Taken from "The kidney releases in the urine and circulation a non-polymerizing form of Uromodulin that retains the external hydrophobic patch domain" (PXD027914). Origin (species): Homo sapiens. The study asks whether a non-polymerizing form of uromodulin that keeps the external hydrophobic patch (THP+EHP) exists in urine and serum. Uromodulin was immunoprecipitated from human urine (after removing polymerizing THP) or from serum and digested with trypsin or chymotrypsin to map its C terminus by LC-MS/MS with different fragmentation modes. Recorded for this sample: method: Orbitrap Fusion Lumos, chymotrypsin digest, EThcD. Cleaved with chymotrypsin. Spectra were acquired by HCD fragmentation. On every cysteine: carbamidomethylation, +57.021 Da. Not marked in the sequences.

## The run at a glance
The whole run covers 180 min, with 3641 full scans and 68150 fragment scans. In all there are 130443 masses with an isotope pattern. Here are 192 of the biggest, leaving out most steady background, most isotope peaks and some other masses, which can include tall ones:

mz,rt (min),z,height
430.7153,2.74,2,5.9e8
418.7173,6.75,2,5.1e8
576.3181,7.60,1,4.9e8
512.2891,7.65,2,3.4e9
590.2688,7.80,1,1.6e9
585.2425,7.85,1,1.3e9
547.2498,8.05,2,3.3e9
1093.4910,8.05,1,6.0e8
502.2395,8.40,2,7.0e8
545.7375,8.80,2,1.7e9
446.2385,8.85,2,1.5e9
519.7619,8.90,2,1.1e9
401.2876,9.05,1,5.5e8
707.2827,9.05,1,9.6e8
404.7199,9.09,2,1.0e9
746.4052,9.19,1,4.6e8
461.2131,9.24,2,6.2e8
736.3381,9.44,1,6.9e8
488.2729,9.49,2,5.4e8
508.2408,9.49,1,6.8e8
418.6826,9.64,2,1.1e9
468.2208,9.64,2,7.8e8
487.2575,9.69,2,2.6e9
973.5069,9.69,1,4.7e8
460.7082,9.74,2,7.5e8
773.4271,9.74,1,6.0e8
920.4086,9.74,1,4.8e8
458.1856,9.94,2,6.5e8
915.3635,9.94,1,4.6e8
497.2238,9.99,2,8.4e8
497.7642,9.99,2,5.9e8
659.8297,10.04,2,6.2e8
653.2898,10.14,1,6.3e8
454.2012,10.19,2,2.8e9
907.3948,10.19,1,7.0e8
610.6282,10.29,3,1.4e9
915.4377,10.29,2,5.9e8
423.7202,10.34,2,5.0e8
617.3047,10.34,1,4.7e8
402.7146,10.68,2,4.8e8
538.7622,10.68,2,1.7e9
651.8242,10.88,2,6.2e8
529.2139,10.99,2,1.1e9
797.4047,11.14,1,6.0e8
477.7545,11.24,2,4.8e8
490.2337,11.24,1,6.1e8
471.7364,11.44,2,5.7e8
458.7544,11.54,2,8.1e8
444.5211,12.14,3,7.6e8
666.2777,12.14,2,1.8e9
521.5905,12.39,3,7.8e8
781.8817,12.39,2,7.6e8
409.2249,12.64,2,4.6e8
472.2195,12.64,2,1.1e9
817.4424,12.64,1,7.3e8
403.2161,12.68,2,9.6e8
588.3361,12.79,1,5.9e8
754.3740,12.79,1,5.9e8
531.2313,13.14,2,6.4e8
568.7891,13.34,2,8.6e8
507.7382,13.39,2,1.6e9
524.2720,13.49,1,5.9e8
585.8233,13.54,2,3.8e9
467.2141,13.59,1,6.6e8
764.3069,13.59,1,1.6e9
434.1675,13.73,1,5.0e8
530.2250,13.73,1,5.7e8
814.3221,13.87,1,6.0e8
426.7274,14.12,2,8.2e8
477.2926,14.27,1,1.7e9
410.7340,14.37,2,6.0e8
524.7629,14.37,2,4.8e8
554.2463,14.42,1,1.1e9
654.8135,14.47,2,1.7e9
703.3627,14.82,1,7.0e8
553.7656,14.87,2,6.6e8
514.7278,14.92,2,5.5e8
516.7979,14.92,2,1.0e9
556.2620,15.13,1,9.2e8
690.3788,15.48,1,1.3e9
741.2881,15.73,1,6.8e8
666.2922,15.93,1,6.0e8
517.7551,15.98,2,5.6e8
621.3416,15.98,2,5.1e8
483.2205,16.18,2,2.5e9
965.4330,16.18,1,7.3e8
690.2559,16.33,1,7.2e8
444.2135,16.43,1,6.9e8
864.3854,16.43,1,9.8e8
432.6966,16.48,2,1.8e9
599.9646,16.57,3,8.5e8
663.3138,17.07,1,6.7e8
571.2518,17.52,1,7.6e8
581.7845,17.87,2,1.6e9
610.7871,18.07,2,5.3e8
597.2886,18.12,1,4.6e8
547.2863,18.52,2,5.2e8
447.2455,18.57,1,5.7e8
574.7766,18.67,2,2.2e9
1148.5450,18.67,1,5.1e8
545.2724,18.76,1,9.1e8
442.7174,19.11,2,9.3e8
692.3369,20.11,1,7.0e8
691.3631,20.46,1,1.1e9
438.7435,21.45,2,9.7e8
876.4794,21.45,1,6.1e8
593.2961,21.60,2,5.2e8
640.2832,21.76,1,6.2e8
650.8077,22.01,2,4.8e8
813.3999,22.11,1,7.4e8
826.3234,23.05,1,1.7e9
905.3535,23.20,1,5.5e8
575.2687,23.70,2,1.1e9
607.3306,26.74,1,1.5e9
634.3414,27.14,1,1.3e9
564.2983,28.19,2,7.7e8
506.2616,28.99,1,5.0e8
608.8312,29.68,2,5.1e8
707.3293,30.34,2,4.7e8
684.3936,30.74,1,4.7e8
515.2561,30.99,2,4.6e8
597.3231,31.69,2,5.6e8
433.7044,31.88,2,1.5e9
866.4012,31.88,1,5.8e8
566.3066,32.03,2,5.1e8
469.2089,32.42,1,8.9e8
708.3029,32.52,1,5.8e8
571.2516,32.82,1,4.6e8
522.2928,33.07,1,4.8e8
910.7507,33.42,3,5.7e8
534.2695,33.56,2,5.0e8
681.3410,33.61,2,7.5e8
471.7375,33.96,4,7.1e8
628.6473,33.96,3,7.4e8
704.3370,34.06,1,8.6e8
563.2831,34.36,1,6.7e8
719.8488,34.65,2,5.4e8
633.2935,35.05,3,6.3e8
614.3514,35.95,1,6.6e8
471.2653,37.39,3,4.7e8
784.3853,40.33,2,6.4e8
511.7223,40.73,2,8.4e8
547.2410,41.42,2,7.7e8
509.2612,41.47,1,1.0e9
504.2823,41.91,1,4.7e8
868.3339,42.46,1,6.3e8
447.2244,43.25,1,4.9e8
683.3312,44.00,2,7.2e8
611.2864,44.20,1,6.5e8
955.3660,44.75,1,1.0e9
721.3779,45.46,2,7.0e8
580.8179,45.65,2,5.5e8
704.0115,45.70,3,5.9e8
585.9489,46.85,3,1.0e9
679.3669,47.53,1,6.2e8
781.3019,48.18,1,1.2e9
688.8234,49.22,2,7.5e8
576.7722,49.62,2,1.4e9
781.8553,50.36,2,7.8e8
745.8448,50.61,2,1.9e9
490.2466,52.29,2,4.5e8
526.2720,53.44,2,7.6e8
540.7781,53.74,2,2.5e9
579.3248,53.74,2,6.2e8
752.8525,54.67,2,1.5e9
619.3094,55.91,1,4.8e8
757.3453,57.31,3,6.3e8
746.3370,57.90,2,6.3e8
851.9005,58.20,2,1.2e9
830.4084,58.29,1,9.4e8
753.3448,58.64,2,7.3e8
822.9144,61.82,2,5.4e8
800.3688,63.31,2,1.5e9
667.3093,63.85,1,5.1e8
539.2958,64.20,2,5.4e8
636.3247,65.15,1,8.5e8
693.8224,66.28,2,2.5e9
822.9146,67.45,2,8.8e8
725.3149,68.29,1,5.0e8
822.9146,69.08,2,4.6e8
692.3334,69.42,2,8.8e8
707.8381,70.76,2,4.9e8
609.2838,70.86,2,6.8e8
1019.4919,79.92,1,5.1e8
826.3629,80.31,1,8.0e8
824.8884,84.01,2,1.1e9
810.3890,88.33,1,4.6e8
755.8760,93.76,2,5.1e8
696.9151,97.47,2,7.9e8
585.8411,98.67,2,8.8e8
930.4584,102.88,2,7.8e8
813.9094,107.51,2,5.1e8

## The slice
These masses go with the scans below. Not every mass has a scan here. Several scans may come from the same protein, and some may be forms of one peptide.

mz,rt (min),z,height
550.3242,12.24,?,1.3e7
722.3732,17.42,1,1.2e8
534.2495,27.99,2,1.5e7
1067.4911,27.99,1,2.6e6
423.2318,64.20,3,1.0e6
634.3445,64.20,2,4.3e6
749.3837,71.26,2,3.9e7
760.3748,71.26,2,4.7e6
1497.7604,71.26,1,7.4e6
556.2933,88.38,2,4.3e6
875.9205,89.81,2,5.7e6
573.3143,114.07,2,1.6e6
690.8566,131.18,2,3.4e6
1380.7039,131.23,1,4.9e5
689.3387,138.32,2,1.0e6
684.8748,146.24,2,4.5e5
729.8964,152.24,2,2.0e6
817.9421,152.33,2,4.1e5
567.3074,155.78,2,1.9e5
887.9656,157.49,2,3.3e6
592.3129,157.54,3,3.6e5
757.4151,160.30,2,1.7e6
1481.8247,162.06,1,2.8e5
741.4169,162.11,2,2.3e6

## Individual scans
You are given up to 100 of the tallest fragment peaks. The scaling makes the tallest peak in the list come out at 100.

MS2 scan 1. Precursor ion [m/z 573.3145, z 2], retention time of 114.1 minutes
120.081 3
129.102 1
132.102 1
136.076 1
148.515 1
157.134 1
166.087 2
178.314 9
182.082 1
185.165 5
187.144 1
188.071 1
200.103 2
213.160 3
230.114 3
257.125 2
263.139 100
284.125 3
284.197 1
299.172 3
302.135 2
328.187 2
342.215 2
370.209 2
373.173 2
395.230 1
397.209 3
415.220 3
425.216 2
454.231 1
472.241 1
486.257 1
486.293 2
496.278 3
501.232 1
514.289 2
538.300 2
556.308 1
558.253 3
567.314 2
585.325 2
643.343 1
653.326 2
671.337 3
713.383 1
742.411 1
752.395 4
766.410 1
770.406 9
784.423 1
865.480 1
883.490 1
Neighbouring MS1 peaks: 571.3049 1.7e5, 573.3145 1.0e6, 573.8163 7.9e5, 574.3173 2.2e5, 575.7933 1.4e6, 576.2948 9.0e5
Labelled peaks: 166.087 y1; 263.139 y2; 213.160 b2; 328.187 b3; 415.220 b4; 514.289 b5; 585.325 b6; 713.383 b7; 770.406 b8; 883.490 b9; 397.209 b4-H2O; 496.278 b5-H2O; 567.314 b6-H2O; 752.395 b8-H2O; 865.480 b9-H2O; 185.165 a2; 486.293 a5; 742.411 a8; 200.103 internal AQ; 257.125 internal AQG; 284.125 internal VDS-H2O; 299.172 internal VAQ; 302.135 internal VDS; 370.209 internal AQGI; 373.173 internal DSVA; 120.081 F immonium
First choice: LVDSVAQGIPF, very strong
Protein: Alpha-N-acetylglucosaminidase (NAGLU, P54802)

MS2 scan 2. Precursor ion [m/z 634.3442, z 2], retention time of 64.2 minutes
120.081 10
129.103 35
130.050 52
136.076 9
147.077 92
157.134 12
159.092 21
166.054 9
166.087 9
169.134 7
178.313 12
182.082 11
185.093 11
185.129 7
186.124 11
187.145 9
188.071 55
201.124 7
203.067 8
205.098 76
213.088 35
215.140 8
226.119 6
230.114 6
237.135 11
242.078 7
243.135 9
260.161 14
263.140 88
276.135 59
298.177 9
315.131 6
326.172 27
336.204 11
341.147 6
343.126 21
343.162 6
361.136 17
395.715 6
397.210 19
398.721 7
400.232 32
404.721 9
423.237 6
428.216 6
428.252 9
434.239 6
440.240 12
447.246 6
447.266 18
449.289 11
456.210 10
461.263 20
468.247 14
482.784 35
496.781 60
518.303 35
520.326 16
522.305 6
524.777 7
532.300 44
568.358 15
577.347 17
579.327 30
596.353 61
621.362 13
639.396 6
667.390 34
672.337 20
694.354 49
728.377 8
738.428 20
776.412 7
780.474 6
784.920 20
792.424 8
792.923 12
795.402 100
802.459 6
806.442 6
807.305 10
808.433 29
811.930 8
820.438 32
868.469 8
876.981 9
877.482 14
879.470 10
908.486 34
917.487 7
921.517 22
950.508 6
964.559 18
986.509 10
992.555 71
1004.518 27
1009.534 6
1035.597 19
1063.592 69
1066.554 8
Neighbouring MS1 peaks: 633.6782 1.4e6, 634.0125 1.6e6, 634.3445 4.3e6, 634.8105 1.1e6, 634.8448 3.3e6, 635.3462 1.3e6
Labelled peaks: 205.098 y1; 276.135 y2; 672.337 y6; 400.232 b3; 596.353 b5; 808.433 b7; 404.721 b7++; 921.517 b8; 461.263 b8++; 992.555 b9; 496.781 b9++; 1063.592 b10; 532.300 b10++; 579.327 b5-NH3; 395.715 b7-H2O++; 568.358 a5; 964.559 a9; 1035.597 a10; 326.172 internal PDL; 397.210 internal PDLA; 468.247 internal PDLAA; 159.092 W immonium
First choice: RKDPVPDLAAW, very strong
Protein: Alpha-N-acetylglucosaminidase (NAGLU, P54802)

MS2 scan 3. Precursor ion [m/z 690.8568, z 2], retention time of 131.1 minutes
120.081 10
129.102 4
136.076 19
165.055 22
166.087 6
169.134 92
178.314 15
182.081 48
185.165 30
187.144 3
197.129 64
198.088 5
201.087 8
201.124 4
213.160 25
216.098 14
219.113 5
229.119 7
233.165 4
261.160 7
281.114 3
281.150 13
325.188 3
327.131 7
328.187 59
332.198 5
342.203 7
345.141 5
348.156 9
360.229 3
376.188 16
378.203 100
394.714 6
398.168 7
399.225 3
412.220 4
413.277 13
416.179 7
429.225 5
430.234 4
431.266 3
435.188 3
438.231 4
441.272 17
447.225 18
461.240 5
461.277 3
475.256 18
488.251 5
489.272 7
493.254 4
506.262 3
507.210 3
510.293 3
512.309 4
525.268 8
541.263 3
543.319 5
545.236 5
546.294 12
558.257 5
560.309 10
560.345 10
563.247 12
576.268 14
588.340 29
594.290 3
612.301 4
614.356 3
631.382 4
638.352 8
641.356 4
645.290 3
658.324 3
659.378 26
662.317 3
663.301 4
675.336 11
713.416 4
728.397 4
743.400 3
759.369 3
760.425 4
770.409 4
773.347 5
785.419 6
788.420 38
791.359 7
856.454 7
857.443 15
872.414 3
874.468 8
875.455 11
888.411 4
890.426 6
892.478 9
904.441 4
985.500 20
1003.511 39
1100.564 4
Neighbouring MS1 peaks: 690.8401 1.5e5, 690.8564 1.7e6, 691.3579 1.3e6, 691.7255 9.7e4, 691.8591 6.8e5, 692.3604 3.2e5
Labelled peaks: 182.081 y1; 281.150 y2; 378.203 y3; 506.262 y4; 213.160 b2; 328.187 b3; 441.272 b4; 588.340 b5; 659.378 b6; 788.420 b7; 875.455 b8; 1003.511 b9; 1100.564 b10; 488.251 y4-H2O; 576.268 y5-NH3; 770.409 b7-H2O; 857.443 b8-H2O; 985.500 b9-H2O; 185.165 a2; 413.277 a4; 560.345 a5; 631.382 a6; 760.425 a7; 169.134 internal PV-CO; 197.129 internal PV; 198.088 internal SQ-H2O; 201.087 internal AE; 201.124 internal LD-CO; 216.098 internal SQ; 219.113 internal FA; 229.119 internal LD; 233.165 internal LF-CO; 261.160 internal LF; 325.188 internal QPV; 327.131 internal ESQ-H2O; 332.198 internal LFA; 342.203 internal LDL; 345.141 internal ESQ; 348.156 internal FAE; 376.188 internal DLF; 412.220 internal SQPV; 416.179 internal AESQ; 435.188 internal FAES; 447.225 internal DLFA; 461.240 internal LFAE; 489.272 internal LDLF; 120.081 F immonium; 136.076 Y immonium
First choice: VLDLFAESQPVY, very strong
Protein: Alpha-N-acetylglucosaminidase (NAGLU, P54802)

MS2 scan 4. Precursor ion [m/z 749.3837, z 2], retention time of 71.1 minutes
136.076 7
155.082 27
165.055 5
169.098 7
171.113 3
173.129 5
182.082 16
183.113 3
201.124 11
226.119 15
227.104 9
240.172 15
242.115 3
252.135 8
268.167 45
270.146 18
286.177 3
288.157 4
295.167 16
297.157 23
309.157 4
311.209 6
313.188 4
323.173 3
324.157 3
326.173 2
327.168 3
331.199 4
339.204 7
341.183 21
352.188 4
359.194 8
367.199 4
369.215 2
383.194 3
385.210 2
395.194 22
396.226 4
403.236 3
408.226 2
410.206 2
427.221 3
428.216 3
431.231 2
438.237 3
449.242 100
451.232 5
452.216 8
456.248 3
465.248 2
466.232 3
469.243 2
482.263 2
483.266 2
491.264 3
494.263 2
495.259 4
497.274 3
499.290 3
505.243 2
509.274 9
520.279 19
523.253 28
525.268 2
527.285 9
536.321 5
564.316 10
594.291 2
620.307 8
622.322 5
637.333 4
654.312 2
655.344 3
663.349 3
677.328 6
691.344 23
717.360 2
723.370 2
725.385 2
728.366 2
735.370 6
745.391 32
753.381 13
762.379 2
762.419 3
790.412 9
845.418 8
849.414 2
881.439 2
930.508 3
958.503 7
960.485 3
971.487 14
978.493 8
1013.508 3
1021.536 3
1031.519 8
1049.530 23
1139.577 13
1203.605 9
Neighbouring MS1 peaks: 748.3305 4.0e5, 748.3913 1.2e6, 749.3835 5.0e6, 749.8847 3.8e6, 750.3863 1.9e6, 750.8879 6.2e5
Labelled peaks: 182.082 y1; 295.167 y2; 352.188 y3; 449.242 y4; 520.279 y5; 745.391 y7; 971.487 y9; 1139.577 y11; 201.124 b2; 288.157 b3; 359.194 b4; 456.248 b5; 527.285 b6; 753.381 b8; 978.493 b10; 1049.530 b11; 1203.605 b13; 431.231 y4-H2O; 728.366 y7-NH3; 183.113 b2-H2O; 270.146 b3-H2O; 341.183 b4-H2O; 438.237 b5-H2O; 509.274 b6-H2O; 735.370 b8-H2O; 960.485 b10-H2O; 1031.519 b11-H2O; 173.129 a2; 331.199 a4; 499.290 a6; 725.385 a8; 1021.536 a11; 155.082 internal PG; 169.098 internal AP; 171.113 internal GL; 226.119 internal PQ; 227.104 internal PE; 268.167 internal PGL; 297.157 internal PQA; 324.157 internal PEP; 327.168 internal SAPA; 339.204 internal APGL; 395.194 internal PAPE; 451.232 internal PQAPG; 452.216 internal PEPQ; 523.253 internal PEPQA; 564.316 internal PQAPGL; 620.307 internal PAPEPQ; 136.076 Y immonium
First choice: VTSAPAPEPQAPGLY, very strong

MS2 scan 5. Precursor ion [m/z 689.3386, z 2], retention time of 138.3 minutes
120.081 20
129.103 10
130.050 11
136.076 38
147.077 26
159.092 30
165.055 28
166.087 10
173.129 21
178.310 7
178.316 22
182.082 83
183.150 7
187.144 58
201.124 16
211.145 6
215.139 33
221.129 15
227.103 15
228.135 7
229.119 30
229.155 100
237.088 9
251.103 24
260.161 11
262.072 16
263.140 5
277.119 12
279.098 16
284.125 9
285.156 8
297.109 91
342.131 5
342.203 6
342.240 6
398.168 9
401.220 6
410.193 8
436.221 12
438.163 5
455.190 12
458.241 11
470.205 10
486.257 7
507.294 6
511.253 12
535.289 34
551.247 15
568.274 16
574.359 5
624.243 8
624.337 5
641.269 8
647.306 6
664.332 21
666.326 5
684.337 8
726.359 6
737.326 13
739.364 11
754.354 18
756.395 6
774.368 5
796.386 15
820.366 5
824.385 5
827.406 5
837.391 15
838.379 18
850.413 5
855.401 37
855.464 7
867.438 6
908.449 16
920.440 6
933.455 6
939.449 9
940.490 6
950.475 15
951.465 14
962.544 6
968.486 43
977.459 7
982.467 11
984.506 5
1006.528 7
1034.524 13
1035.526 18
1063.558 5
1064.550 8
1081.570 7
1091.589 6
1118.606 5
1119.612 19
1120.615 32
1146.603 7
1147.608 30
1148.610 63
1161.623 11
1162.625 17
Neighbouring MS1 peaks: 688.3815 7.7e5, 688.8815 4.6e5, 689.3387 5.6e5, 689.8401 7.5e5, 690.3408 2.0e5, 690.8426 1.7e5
Labelled peaks: 182.082 y1; 297.109 y2; 410.193 y3; 920.440 y8; 977.459 y9; 215.139 b2; 401.220 b3; 458.241 b4; 684.337 b6; 855.401 b8; 968.486 b9; 1081.570 b10; 279.098 y2-H2O; 666.326 b6-H2O; 837.391 b8-H2O; 838.379 b8-NH3; 950.475 b9-H2O; 951.465 b9-NH3; 1063.558 b10-H2O; 1064.550 b10-NH3; 187.144 a2; 827.406 a8; 940.490 a9; 284.125 internal GPE; 285.156 internal GNI; 342.203 internal ILD; 398.168 internal PEGN; 470.205 internal WGPE; 511.253 internal PEGNI; 624.337 internal PEGNIL; 136.076 Y immonium; 159.092 W immonium
First choice: TLWGPEGNILDY, very strong
Protein: Alpha-N-acetylglucosaminidase (NAGLU, P54802)

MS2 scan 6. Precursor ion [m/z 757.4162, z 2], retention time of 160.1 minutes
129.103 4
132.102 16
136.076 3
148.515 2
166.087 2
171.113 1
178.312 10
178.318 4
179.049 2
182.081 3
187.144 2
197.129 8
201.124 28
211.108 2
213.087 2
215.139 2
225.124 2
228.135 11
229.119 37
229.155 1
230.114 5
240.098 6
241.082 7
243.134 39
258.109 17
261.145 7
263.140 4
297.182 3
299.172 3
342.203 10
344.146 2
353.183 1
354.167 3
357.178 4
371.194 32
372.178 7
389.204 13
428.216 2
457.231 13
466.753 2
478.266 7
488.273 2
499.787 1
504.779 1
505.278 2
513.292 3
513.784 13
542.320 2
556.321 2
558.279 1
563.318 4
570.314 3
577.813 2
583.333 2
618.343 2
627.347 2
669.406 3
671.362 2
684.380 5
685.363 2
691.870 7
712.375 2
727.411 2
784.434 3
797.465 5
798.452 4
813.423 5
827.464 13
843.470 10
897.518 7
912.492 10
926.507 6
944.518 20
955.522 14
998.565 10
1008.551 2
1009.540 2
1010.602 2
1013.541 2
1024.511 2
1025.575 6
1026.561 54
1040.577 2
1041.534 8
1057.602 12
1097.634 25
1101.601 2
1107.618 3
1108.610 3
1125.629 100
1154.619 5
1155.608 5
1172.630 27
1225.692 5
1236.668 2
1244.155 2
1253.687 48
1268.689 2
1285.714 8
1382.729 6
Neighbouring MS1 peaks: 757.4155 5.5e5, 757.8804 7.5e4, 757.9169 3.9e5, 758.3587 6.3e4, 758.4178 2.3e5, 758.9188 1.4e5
Labelled peaks: 132.102 y1; 261.145 y2; 389.204 y3; 488.273 y4; 843.470 y7; 944.518 y8; 1057.602 y9; 1172.630 y10; 1285.714 y11; 229.119 b2; 342.203 b3; 457.231 b4; 570.314 b5; 671.362 b6; 827.464 b7; 955.522 b8; 478.266 b8++; 1026.561 b9; 513.784 b9++; 1125.629 b10; 563.318 b10++; 1253.687 b11; 627.347 b11++; 1382.729 b12; 691.870 b12++; 243.134 y2-H2O; 371.194 y3-H2O; 372.178 y3-NH3; 926.507 y8-H2O; 1040.577 y9-NH3; 1154.619 y10-H2O; 1155.608 y10-NH3; 577.813 y10-H2O++; 1268.689 y11-NH3; 211.108 b2-H2O; 1008.551 b9-H2O; 1009.540 b9-NH3; 504.779 b9-H2O++; 1107.618 b10-H2O; 1108.610 b10-NH3; 1236.668 b11-NH3; 618.343 b11-H2O++; 201.124 a2; 542.320 a5; 998.565 a9; 1097.634 a10; 1225.692 a11; 171.113 internal AV; 187.144 internal LT-CO; 197.129 internal LT-H2O; 215.139 internal LT; 228.135 internal VQ; 230.114 internal QE-CO; 240.098 internal QE-H2O; 258.109 internal QE; 299.172 internal QAV; 357.178 internal VQE; 428.216 internal AVQE
First choice: DLLDLTRQAVQEL, very strong
Protein: Alpha-N-acetylglucosaminidase (NAGLU, P54802)

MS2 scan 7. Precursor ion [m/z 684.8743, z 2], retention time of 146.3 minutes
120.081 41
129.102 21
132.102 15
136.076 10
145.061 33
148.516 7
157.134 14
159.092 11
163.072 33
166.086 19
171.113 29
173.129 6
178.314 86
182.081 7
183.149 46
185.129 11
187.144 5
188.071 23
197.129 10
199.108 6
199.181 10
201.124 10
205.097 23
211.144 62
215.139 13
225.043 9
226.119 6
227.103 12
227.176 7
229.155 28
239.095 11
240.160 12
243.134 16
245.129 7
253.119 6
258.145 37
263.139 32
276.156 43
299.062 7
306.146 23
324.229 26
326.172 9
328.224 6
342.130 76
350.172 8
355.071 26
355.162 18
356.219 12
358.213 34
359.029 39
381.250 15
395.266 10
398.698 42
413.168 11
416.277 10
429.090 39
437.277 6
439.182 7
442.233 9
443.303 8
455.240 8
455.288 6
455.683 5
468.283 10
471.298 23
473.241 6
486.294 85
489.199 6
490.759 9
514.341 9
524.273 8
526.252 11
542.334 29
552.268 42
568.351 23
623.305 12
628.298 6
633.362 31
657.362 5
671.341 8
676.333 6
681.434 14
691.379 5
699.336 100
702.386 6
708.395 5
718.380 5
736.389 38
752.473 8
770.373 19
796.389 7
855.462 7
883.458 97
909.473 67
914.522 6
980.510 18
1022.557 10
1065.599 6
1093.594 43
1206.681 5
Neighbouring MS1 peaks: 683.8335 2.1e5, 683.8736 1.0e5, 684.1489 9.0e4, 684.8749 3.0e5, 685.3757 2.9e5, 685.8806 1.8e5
Labelled peaks: 163.072 y2; 276.156 y3; 486.294 y5; 633.362 y6; 185.129 b2; 526.252 b5; 623.305 b6; 736.389 b7; 883.458 b8; 980.510 b9; 1093.594 b10; 1206.681 b11; 145.061 y2-H2O; 258.145 y3-H2O; 468.283 y5-H2O; 718.380 b7-H2O; 157.134 a2; 708.395 a7; 855.462 a8; 1065.599 a10; 324.229 internal PII; 326.172 internal DPI; 342.130 internal PED; 358.213 internal PIF; 381.250 internal PIIG; 413.168 internal APED; 439.182 internal PEDP; 471.298 internal IFPI; 473.241 internal DPIF; 552.268 internal PEDPI; 568.351 internal PIFPI; 681.434 internal PIFPII; 699.336 internal PEDPIF; 120.081 F immonium
First choice: LAPEDPIFPIIGS, very strong
Protein: Alpha-N-acetylglucosaminidase (NAGLU, P54802)

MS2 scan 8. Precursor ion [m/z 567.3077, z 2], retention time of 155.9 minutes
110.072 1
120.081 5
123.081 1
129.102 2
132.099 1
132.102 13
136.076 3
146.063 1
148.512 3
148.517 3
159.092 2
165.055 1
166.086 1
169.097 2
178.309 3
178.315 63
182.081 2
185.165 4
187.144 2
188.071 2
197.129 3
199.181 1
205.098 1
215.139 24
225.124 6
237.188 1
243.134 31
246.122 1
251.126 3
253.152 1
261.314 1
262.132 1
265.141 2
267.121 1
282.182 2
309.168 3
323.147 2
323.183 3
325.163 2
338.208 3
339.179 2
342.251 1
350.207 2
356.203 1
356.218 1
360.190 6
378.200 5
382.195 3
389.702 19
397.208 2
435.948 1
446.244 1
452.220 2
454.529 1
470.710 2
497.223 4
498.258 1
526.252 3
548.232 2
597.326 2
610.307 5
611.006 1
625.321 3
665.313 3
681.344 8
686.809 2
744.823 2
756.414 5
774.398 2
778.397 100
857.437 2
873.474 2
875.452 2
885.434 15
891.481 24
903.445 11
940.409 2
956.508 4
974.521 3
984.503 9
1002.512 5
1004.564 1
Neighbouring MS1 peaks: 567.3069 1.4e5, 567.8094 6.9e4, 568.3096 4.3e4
Labelled peaks: 132.102 y1; 382.195 y3; 497.223 y4; 610.307 y5; 681.344 y6; 778.397 y7; 891.481 y8; 1004.564 y9; 243.134 b2; 356.218 b3; 903.445 b8; 1002.512 b9; 873.474 y8-H2O; 225.124 b2-H2O; 338.208 b3-H2O; 885.434 b8-H2O; 984.503 b9-H2O; 215.139 a2; 875.452 a8; 974.521 a9; 169.097 internal PA; 282.182 internal LPA; 397.208 internal PALD; 548.232 internal PALDE[+21.9819]
First choice: ELLPALDEVL, carrying a sodium ion in place of a proton (+21.982 Da) at an undetermined site, strong
Protein: Alpha-N-acetylglucosaminidase (NAGLU, P54802)

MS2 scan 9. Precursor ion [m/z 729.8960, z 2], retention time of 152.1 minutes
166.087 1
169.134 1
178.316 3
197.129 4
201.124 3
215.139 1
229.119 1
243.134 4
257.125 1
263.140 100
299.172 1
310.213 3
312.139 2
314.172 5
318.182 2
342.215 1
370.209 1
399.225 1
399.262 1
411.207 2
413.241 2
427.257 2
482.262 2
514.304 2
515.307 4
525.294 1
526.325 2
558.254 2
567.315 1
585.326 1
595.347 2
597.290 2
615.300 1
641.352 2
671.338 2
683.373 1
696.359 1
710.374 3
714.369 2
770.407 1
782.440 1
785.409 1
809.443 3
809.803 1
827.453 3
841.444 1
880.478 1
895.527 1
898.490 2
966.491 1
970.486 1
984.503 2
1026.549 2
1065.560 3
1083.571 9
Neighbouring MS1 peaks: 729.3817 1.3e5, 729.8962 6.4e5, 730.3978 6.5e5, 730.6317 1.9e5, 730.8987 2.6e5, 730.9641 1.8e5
Relative to scan 1, the neutral mass is about 313.16 Da heavier. Recurring here: scan 1's y1 and y2. Moved by the same mass: scan 1's b2 to 526.325 (b5 here), b3 to 641.352 (b6 here), b5 to 827.453 (b8 here), b6 to 898.490 (b9 here), b7 to 1026.549 (b10 here).
Labelled peaks: 166.087 y1; 263.140 y2; 243.134 b2; 314.172 b3; 427.257 b4; 526.325 b5; 641.352 b6; 827.453 b8; 898.490 b9; 1026.549 b10; 1083.571 b11; 710.374 b7-H2O; 809.443 b8-H2O; 880.478 b9-H2O; 1065.560 b11-H2O; 215.139 a2; 399.262 a4; 257.125 internal AQG; 299.172 internal VAQ; 370.209 internal AQGI; 399.225 internal ALVD; 413.241 internal EALV
First choice: LEALVDSVAQGIPF, very strong
Protein: Alpha-N-acetylglucosaminidase (NAGLU, P54802)

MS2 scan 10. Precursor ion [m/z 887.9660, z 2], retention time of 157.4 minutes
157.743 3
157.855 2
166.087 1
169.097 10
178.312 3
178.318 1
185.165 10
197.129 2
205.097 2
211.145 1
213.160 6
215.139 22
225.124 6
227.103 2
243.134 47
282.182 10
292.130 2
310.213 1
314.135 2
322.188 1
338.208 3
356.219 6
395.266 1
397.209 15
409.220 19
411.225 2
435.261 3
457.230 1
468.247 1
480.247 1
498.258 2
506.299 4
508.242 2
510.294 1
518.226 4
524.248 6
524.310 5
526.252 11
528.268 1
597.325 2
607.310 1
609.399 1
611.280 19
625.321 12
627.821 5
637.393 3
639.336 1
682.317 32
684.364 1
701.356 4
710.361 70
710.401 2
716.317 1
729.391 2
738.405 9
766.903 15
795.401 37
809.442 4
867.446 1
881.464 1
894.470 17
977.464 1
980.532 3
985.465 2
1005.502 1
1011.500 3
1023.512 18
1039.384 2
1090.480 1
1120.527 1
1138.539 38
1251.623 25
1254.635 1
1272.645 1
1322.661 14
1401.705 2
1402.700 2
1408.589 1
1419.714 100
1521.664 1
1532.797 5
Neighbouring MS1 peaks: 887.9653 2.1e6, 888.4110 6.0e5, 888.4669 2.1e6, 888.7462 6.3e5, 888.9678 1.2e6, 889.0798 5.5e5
Relative to scan 8, this peptide measures about 641.32 Da heavier. The peaks in common include scan 8's b2 and b3. Shifted by that mass: scan 8's y3 to 1023.512 (y9 here), y4 to 1138.539 (y10 here), y5 to 1251.623 (y11 here), y6 to 1322.661 (y12 here), y7 to 1419.714 (y13 here).
Labelled peaks: 166.087 y1; 322.188 y2; 409.220 y3; 524.248 y4; 611.280 y5; 682.317 y6; 795.401 y7; 894.470 y8; 1023.512 y9; 1138.539 y10; 1251.623 y11; 1322.661 y12; 1419.714 y13; 710.361 y13++; 1532.797 y14; 766.903 y14++; 243.134 b2; 356.219 b3; 524.310 b5; 637.393 b6; 881.464 b8; 980.532 b9; 1005.502 y9-H2O; 1120.527 y10-H2O; 1401.705 y13-H2O; 1402.700 y13-NH3; 701.356 y13-H2O++; 225.124 b2-H2O; 338.208 b3-H2O; 435.261 b4-H2O; 506.299 b5-H2O; 215.139 a2; 609.399 a6; 169.097 internal PA; 185.165 internal VL-CO; 211.145 internal LP; 213.160 internal VL; 282.182 internal LPA; 395.266 internal LLPA; 397.209 internal PALD; 457.230 internal LDEV; 526.252 internal PALDE; 625.321 internal PALDEV
First choice: ELLPALDEVLASDSRF, very strong
Protein: Alpha-N-acetylglucosaminidase (NAGLU, P54802)

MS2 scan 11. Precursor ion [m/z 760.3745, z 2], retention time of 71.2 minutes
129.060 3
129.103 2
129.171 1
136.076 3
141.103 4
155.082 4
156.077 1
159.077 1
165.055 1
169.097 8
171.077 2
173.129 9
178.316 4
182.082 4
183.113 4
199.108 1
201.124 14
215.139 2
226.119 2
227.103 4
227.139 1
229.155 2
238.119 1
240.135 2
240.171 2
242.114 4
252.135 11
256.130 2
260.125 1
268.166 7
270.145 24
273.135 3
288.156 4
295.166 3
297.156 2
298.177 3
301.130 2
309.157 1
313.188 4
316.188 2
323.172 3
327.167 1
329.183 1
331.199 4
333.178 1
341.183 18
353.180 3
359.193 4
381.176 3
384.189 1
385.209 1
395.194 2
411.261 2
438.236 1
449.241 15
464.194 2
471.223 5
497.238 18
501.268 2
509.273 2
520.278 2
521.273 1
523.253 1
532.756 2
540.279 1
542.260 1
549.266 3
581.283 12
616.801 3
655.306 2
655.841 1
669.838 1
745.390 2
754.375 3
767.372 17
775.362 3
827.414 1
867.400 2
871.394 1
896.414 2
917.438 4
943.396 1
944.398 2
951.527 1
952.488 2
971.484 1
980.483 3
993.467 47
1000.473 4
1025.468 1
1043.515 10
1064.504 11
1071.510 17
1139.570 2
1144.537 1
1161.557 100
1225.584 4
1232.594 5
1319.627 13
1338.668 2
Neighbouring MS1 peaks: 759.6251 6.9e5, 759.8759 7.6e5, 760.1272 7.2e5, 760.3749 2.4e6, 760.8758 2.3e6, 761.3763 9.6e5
Compared with scan 4, this peptide measures about 21.98 Da heavier. The peaks in common include that scan's b2, b3, b4, y1, y2, y4, y5 and y7. Shifted by that mass: that scan's b8 to 775.362, b10 to 1000.473, b11 to 1071.510, b13 to 1225.584, y9 to 993.467.
Labelled peaks: 182.082 y1; 295.166 y2; 449.241 y4; 520.278 y5; 745.390 y7; 896.414 y8; 993.467 y9; 1064.504 y10; 1161.557 y11; 1232.594 y12; 1319.627 y13; 201.124 b2; 288.156 b3; 359.193 b4; 775.362 b8; 1000.473 b10; 1071.510 b11; 1225.584 b13; 1338.668 b14; 1144.537 y11-NH3; 183.113 b2-H2O; 270.145 b3-H2O; 341.183 b4-H2O; 438.236 b5-H2O; 509.273 b6-H2O; 173.129 a2; 331.199 a4; 1043.515 a11; 141.103 internal AP-CO; 155.082 internal PG; 159.077 internal SA; 169.097 internal AP; 226.119 internal PQ; 238.119 internal SAP-H2O; 240.135 internal APA; 242.114 internal TSA-H2O; 256.130 internal SAP; 260.125 internal TSA; 268.166 internal PGL; 297.156 internal PQA; 327.167 internal SAPA; 136.076 Y immonium
First choice: VTSAPAPEPQAPGLY with a sodium ion in place of a proton (+21.982 Da); the site is not settled, strong

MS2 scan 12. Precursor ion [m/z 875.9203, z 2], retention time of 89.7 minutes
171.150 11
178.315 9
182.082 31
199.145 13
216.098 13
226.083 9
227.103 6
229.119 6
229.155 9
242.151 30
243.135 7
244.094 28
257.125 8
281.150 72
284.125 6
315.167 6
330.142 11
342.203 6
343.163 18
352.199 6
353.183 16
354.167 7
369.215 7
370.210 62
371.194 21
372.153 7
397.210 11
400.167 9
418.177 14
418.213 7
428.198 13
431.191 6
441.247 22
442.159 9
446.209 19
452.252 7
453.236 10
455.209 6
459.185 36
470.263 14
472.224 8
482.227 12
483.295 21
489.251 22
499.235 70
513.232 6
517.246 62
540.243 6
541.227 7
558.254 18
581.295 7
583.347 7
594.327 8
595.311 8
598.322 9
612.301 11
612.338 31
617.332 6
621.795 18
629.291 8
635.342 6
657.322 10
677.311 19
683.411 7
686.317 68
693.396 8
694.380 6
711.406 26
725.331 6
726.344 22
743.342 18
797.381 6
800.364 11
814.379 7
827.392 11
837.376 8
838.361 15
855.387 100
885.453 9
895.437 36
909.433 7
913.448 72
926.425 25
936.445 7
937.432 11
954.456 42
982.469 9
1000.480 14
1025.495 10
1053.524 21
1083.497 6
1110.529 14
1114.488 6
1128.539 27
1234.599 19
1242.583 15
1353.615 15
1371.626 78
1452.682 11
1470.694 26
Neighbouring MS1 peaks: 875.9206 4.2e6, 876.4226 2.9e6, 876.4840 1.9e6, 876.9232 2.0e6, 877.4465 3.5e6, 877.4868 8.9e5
Labelled peaks: 182.082 y1; 281.150 y2; 1234.599 y11; 315.167 b4; 446.209 b5; 517.246 b6; 743.342 b8; 800.364 b9; 913.448 b10; 1000.480 b11; 1128.539 b12; 1242.583 b13; 1371.626 b14; 1470.694 b15; 428.198 b5-H2O; 499.235 b6-H2O; 725.331 b8-H2O; 895.437 b10-H2O; 982.469 b11-H2O; 1110.529 b12-H2O; 1353.615 b14-H2O; 1452.682 b15-H2O; 418.213 a5; 489.251 a6; 885.453 a10; 216.098 internal GTG; 284.125 internal PEG; 330.142 internal SQN; 343.163 internal NEV; 372.153 internal QNE; 397.210 internal PEGI; 459.185 internal SQNE; 612.301 internal PEGISQ
First choice: VGTGMAPEGISQNEVVY, very strong
Protein: Alpha-N-acetylglucosaminidase (NAGLU, P54802)

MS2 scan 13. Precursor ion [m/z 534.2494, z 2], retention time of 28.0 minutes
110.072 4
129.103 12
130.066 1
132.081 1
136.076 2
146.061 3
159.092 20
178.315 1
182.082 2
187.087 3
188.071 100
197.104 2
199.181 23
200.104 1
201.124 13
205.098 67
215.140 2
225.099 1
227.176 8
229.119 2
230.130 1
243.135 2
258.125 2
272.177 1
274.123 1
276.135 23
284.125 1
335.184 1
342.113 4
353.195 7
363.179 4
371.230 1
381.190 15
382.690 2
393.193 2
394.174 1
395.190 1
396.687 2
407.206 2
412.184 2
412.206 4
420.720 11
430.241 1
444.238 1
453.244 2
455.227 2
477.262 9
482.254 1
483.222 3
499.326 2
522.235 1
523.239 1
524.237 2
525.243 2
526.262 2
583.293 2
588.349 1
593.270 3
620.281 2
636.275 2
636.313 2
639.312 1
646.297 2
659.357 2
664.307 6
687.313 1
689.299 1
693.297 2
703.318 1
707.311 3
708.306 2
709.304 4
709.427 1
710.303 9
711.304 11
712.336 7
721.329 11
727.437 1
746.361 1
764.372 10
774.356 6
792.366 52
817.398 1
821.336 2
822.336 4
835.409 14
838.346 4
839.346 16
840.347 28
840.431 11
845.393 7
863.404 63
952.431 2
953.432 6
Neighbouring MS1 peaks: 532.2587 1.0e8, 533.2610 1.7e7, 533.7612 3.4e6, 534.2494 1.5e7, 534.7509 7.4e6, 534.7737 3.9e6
Labelled peaks: 205.098 y1; 276.135 y2; 687.313 y7; 381.190 b4; 593.270 b6; 664.307 b7; 721.329 b8; 792.366 b9; 396.687 b9++; 863.404 b10; 187.087 y1-H2O; 258.125 y2-H2O; 363.179 b4-H2O; 646.297 b7-H2O; 703.318 b8-H2O; 774.356 b9-H2O; 845.393 b10-H2O; 129.103 a2; 353.195 a4; 636.313 a7; 764.372 a9; 835.409 a10; 525.243 p-H2O++; 197.104 internal SH-CO; 200.104 internal AGA; 225.099 internal SH; 284.125 internal PDA; 412.184 internal PDAGA; 483.222 internal PDAGAA; 110.072 H immonium; 159.092 W immonium
First choice: GVSHPDAGAAW, very strong
Protein: Alpha-N-acetylglucosaminidase (NAGLU, P54802)

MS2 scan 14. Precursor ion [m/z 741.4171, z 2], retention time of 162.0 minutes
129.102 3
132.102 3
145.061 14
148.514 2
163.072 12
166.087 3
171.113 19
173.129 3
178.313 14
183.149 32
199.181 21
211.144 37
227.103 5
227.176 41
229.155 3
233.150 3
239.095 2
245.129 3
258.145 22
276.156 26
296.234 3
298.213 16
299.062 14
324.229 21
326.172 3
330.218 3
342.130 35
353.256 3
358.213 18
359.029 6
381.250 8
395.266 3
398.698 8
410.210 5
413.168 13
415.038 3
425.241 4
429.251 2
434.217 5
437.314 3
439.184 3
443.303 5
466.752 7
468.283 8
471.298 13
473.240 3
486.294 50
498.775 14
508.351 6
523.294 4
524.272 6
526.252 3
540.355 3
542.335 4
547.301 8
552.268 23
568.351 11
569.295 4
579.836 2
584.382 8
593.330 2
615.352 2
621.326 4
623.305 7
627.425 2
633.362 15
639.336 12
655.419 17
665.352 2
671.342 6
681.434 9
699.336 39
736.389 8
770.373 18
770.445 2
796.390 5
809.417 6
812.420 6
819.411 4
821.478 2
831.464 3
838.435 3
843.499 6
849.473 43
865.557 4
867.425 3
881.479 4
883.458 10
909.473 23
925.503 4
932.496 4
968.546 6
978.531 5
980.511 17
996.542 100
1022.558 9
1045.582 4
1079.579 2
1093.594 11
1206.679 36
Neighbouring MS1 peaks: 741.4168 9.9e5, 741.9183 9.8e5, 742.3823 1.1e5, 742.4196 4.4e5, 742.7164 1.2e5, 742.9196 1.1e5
Compared with scan 7, this peptide measures about 113.09 Da heavier. The peaks in common include that scan's y2, y3, y5 and y6. Shifted by that mass: scan 7's b2 to 298.213 (b3 here), b5 to 639.336 (b6 here), b6 to 736.389 (b7 here), b7 to 849.473 (b8 here), b8 to 996.542 (b9 here).
Labelled peaks: 163.072 y2; 276.156 y3; 486.294 y5; 633.362 y6; 843.499 y8; 227.176 b2; 298.213 b3; 395.266 b4; 639.336 b6; 736.389 b7; 849.473 b8; 996.542 b9; 1093.594 b10; 1206.679 b11; 145.061 y2-H2O; 258.145 y3-H2O; 468.283 y5-H2O; 615.352 y6-H2O; 621.326 b6-H2O; 831.464 b8-H2O; 978.531 b9-H2O; 199.181 a2; 821.478 a8; 968.546 a9; 171.113 internal IG; 183.149 internal PI-CO; 211.144 internal PI; 227.103 internal PE; 245.129 internal FP; 324.229 internal PII; 326.172 internal DPI; 342.130 internal PED; 358.213 internal PIF; 381.250 internal PIIG; 413.168 internal APED; 439.184 internal PEDP; 471.298 internal IFPI; 473.240 internal DPIF; 552.268 internal PEDPI; 568.351 internal PIFPI; 681.434 internal PIFPII; 699.336 internal PEDPIF
First choice: LLAPEDPIFPIIGS, very strong
Protein: Alpha-N-acetylglucosaminidase (NAGLU, P54802)

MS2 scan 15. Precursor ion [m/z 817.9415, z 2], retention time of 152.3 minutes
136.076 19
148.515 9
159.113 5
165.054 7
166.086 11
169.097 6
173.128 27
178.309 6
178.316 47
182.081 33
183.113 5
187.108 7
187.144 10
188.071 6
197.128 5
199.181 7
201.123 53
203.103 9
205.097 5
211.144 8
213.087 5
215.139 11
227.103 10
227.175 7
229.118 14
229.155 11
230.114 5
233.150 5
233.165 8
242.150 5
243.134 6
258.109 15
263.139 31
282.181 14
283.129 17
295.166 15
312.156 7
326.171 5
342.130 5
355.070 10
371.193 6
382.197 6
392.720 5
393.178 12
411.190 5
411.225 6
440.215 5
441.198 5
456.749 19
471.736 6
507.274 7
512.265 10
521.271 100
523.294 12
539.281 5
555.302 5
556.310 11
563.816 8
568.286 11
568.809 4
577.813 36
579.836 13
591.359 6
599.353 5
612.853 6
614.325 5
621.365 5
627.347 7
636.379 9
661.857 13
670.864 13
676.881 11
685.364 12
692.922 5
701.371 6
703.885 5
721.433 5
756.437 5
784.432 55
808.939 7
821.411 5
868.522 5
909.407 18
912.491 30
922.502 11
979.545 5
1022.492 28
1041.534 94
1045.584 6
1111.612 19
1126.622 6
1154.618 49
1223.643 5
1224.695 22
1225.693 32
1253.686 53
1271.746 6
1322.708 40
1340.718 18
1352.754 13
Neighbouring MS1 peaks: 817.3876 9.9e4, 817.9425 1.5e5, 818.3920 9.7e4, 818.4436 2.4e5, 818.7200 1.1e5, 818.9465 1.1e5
Labelled peaks: 182.081 y1; 295.166 y2; 382.197 y3; 703.885 y12++; 229.118 b2; 614.325 b5; 685.364 b6; 784.432 b7; 392.720 b7++; 912.491 b8; 456.749 b8++; 1041.534 b9; 521.271 b9++; 1154.618 b10; 577.813 b10++; 1253.686 b11; 627.347 b11++; 1340.718 b12; 670.864 b12++; 312.156 b3-H2O; 512.265 b9-H2O++; 568.809 b10-H2O++; 1322.708 b12-H2O; 661.857 b12-H2O++; 201.123 a2; 756.437 a7; 1126.622 a10; 1225.693 a11; 808.939 p-H2O++; 159.113 internal VS-CO; 169.097 internal VS-H2O; 187.108 internal VS; 187.144 internal LT-CO; 197.128 internal LT-H2O; 215.139 internal LT; 230.114 internal QE-CO; 243.134 internal EL; 258.109 internal QE; 371.193 internal QEL; 136.076 Y immonium
First choice: DLTRQAVQELVSLY, very strong
Protein: Alpha-N-acetylglucosaminidase (NAGLU, P54802)

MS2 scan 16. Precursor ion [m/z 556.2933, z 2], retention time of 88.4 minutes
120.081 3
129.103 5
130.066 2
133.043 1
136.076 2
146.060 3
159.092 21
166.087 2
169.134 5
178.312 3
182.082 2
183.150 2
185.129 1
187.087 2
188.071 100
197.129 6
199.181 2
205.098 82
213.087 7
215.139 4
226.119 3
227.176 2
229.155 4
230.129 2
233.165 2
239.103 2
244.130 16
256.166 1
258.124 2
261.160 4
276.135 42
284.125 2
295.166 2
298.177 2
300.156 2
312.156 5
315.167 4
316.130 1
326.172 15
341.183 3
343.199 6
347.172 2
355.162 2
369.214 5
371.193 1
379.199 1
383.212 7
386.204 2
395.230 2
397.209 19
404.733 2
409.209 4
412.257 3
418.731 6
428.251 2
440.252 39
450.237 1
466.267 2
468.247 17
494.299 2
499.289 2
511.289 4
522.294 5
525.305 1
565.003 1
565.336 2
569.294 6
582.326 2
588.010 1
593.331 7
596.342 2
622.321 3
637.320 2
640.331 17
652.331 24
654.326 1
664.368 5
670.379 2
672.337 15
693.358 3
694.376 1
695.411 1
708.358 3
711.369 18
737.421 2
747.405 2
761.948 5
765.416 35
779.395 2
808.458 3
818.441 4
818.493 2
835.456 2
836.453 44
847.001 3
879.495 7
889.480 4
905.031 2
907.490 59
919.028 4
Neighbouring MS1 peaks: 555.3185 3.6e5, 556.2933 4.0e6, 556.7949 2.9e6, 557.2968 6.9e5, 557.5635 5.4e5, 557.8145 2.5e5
Relative to scan 2, the neutral mass is about 156.10 Da lighter. The peaks in common include scan 2's y1, y2 and y6. Shifted by that mass, divided by the ion's charge: that scan's b3 to 244.130 (b2 here), b5 to 440.252 (b4 here), b7 to 652.331 (b6 here), b8 to 765.416 (b7 here), b8++ to 383.212 (b7++ here).
Labelled peaks: 205.098 y1; 276.135 y2; 347.172 y3; 672.337 y6; 244.130 b2; 341.183 b3; 440.252 b4; 652.331 b6; 765.416 b7; 383.212 b7++; 836.453 b8; 418.731 b8++; 907.490 b9; 187.087 y1-H2O; 258.124 y2-H2O; 654.326 y6-H2O; 226.119 b2-H2O; 747.405 b7-H2O; 818.441 b8-H2O; 889.480 b9-H2O; 412.257 a4; 737.421 a7; 808.458 a8; 879.495 a9; 169.134 internal PV-CO; 185.129 internal LA; 197.129 internal PV; 213.087 internal DP; 256.166 internal LAA; 300.156 internal DLA; 312.156 internal DPV; 326.172 internal PDL; 371.193 internal DLAA; 397.209 internal PDLA; 409.209 internal DPVP; 468.247 internal PDLAA; 522.294 internal PVPDL; 593.331 internal PVPDLA; 159.092 W immonium
First choice: KDPVPDLAAW, very strong
Protein: Alpha-N-acetylglucosaminidase (NAGLU, P54802)

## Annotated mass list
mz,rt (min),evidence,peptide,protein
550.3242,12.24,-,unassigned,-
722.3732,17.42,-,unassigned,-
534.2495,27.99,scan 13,GVSHPDAGAAW,NAGLU
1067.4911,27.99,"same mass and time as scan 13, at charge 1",GVSHPDAGAAW,NAGLU
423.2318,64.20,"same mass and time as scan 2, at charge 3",RKDPVPDLAAW,NAGLU
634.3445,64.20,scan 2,RKDPVPDLAAW,NAGLU
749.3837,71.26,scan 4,VTSAPAPEPQAPGLY,-
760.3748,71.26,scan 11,VTSAPAPEPQAPGLY + a sodium ion in place of a proton (+21.982 Da) (site open),-
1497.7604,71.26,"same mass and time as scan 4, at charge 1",VTSAPAPEPQAPGLY,-
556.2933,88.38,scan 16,KDPVPDLAAW,NAGLU
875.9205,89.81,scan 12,VGTGMAPEGISQNEVVY,NAGLU
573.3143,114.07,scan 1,LVDSVAQGIPF,NAGLU
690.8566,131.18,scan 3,VLDLFAESQPVY,NAGLU
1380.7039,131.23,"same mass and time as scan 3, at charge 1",VLDLFAESQPVY,NAGLU
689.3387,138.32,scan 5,TLWGPEGNILDY,NAGLU
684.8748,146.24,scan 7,LAPEDPIFPIIGS,NAGLU
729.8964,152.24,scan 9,LEALVDSVAQGIPF,NAGLU
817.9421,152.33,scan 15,DLTRQAVQELVSLY,NAGLU
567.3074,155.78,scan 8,"ELLPALDEVL, carrying a sodium ion in place of a proton (+21.982 Da) at an undetermined site",NAGLU
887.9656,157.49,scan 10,ELLPALDEVLASDSRF,NAGLU
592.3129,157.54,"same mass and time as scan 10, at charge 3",ELLPALDEVLASDSRF,NAGLU
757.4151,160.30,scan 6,DLLDLTRQAVQEL,NAGLU
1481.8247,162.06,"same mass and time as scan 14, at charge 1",LLAPEDPIFPIIGS,NAGLU
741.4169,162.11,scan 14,LLAPEDPIFPIIGS,NAGLU

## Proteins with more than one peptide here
- Scans 1, 2, 3, 5, 6, 7, 8, 9, 10, 12, 13, 14, 15 and 16: 14 peptides of Alpha-N-acetylglucosaminidase (NAGLU, P54802). These scans cover residues 280-293, 380-391, 439-455, 464-474, 484-494, 559-575, 601-616, 647-658 and 679-692 of its 743 residues.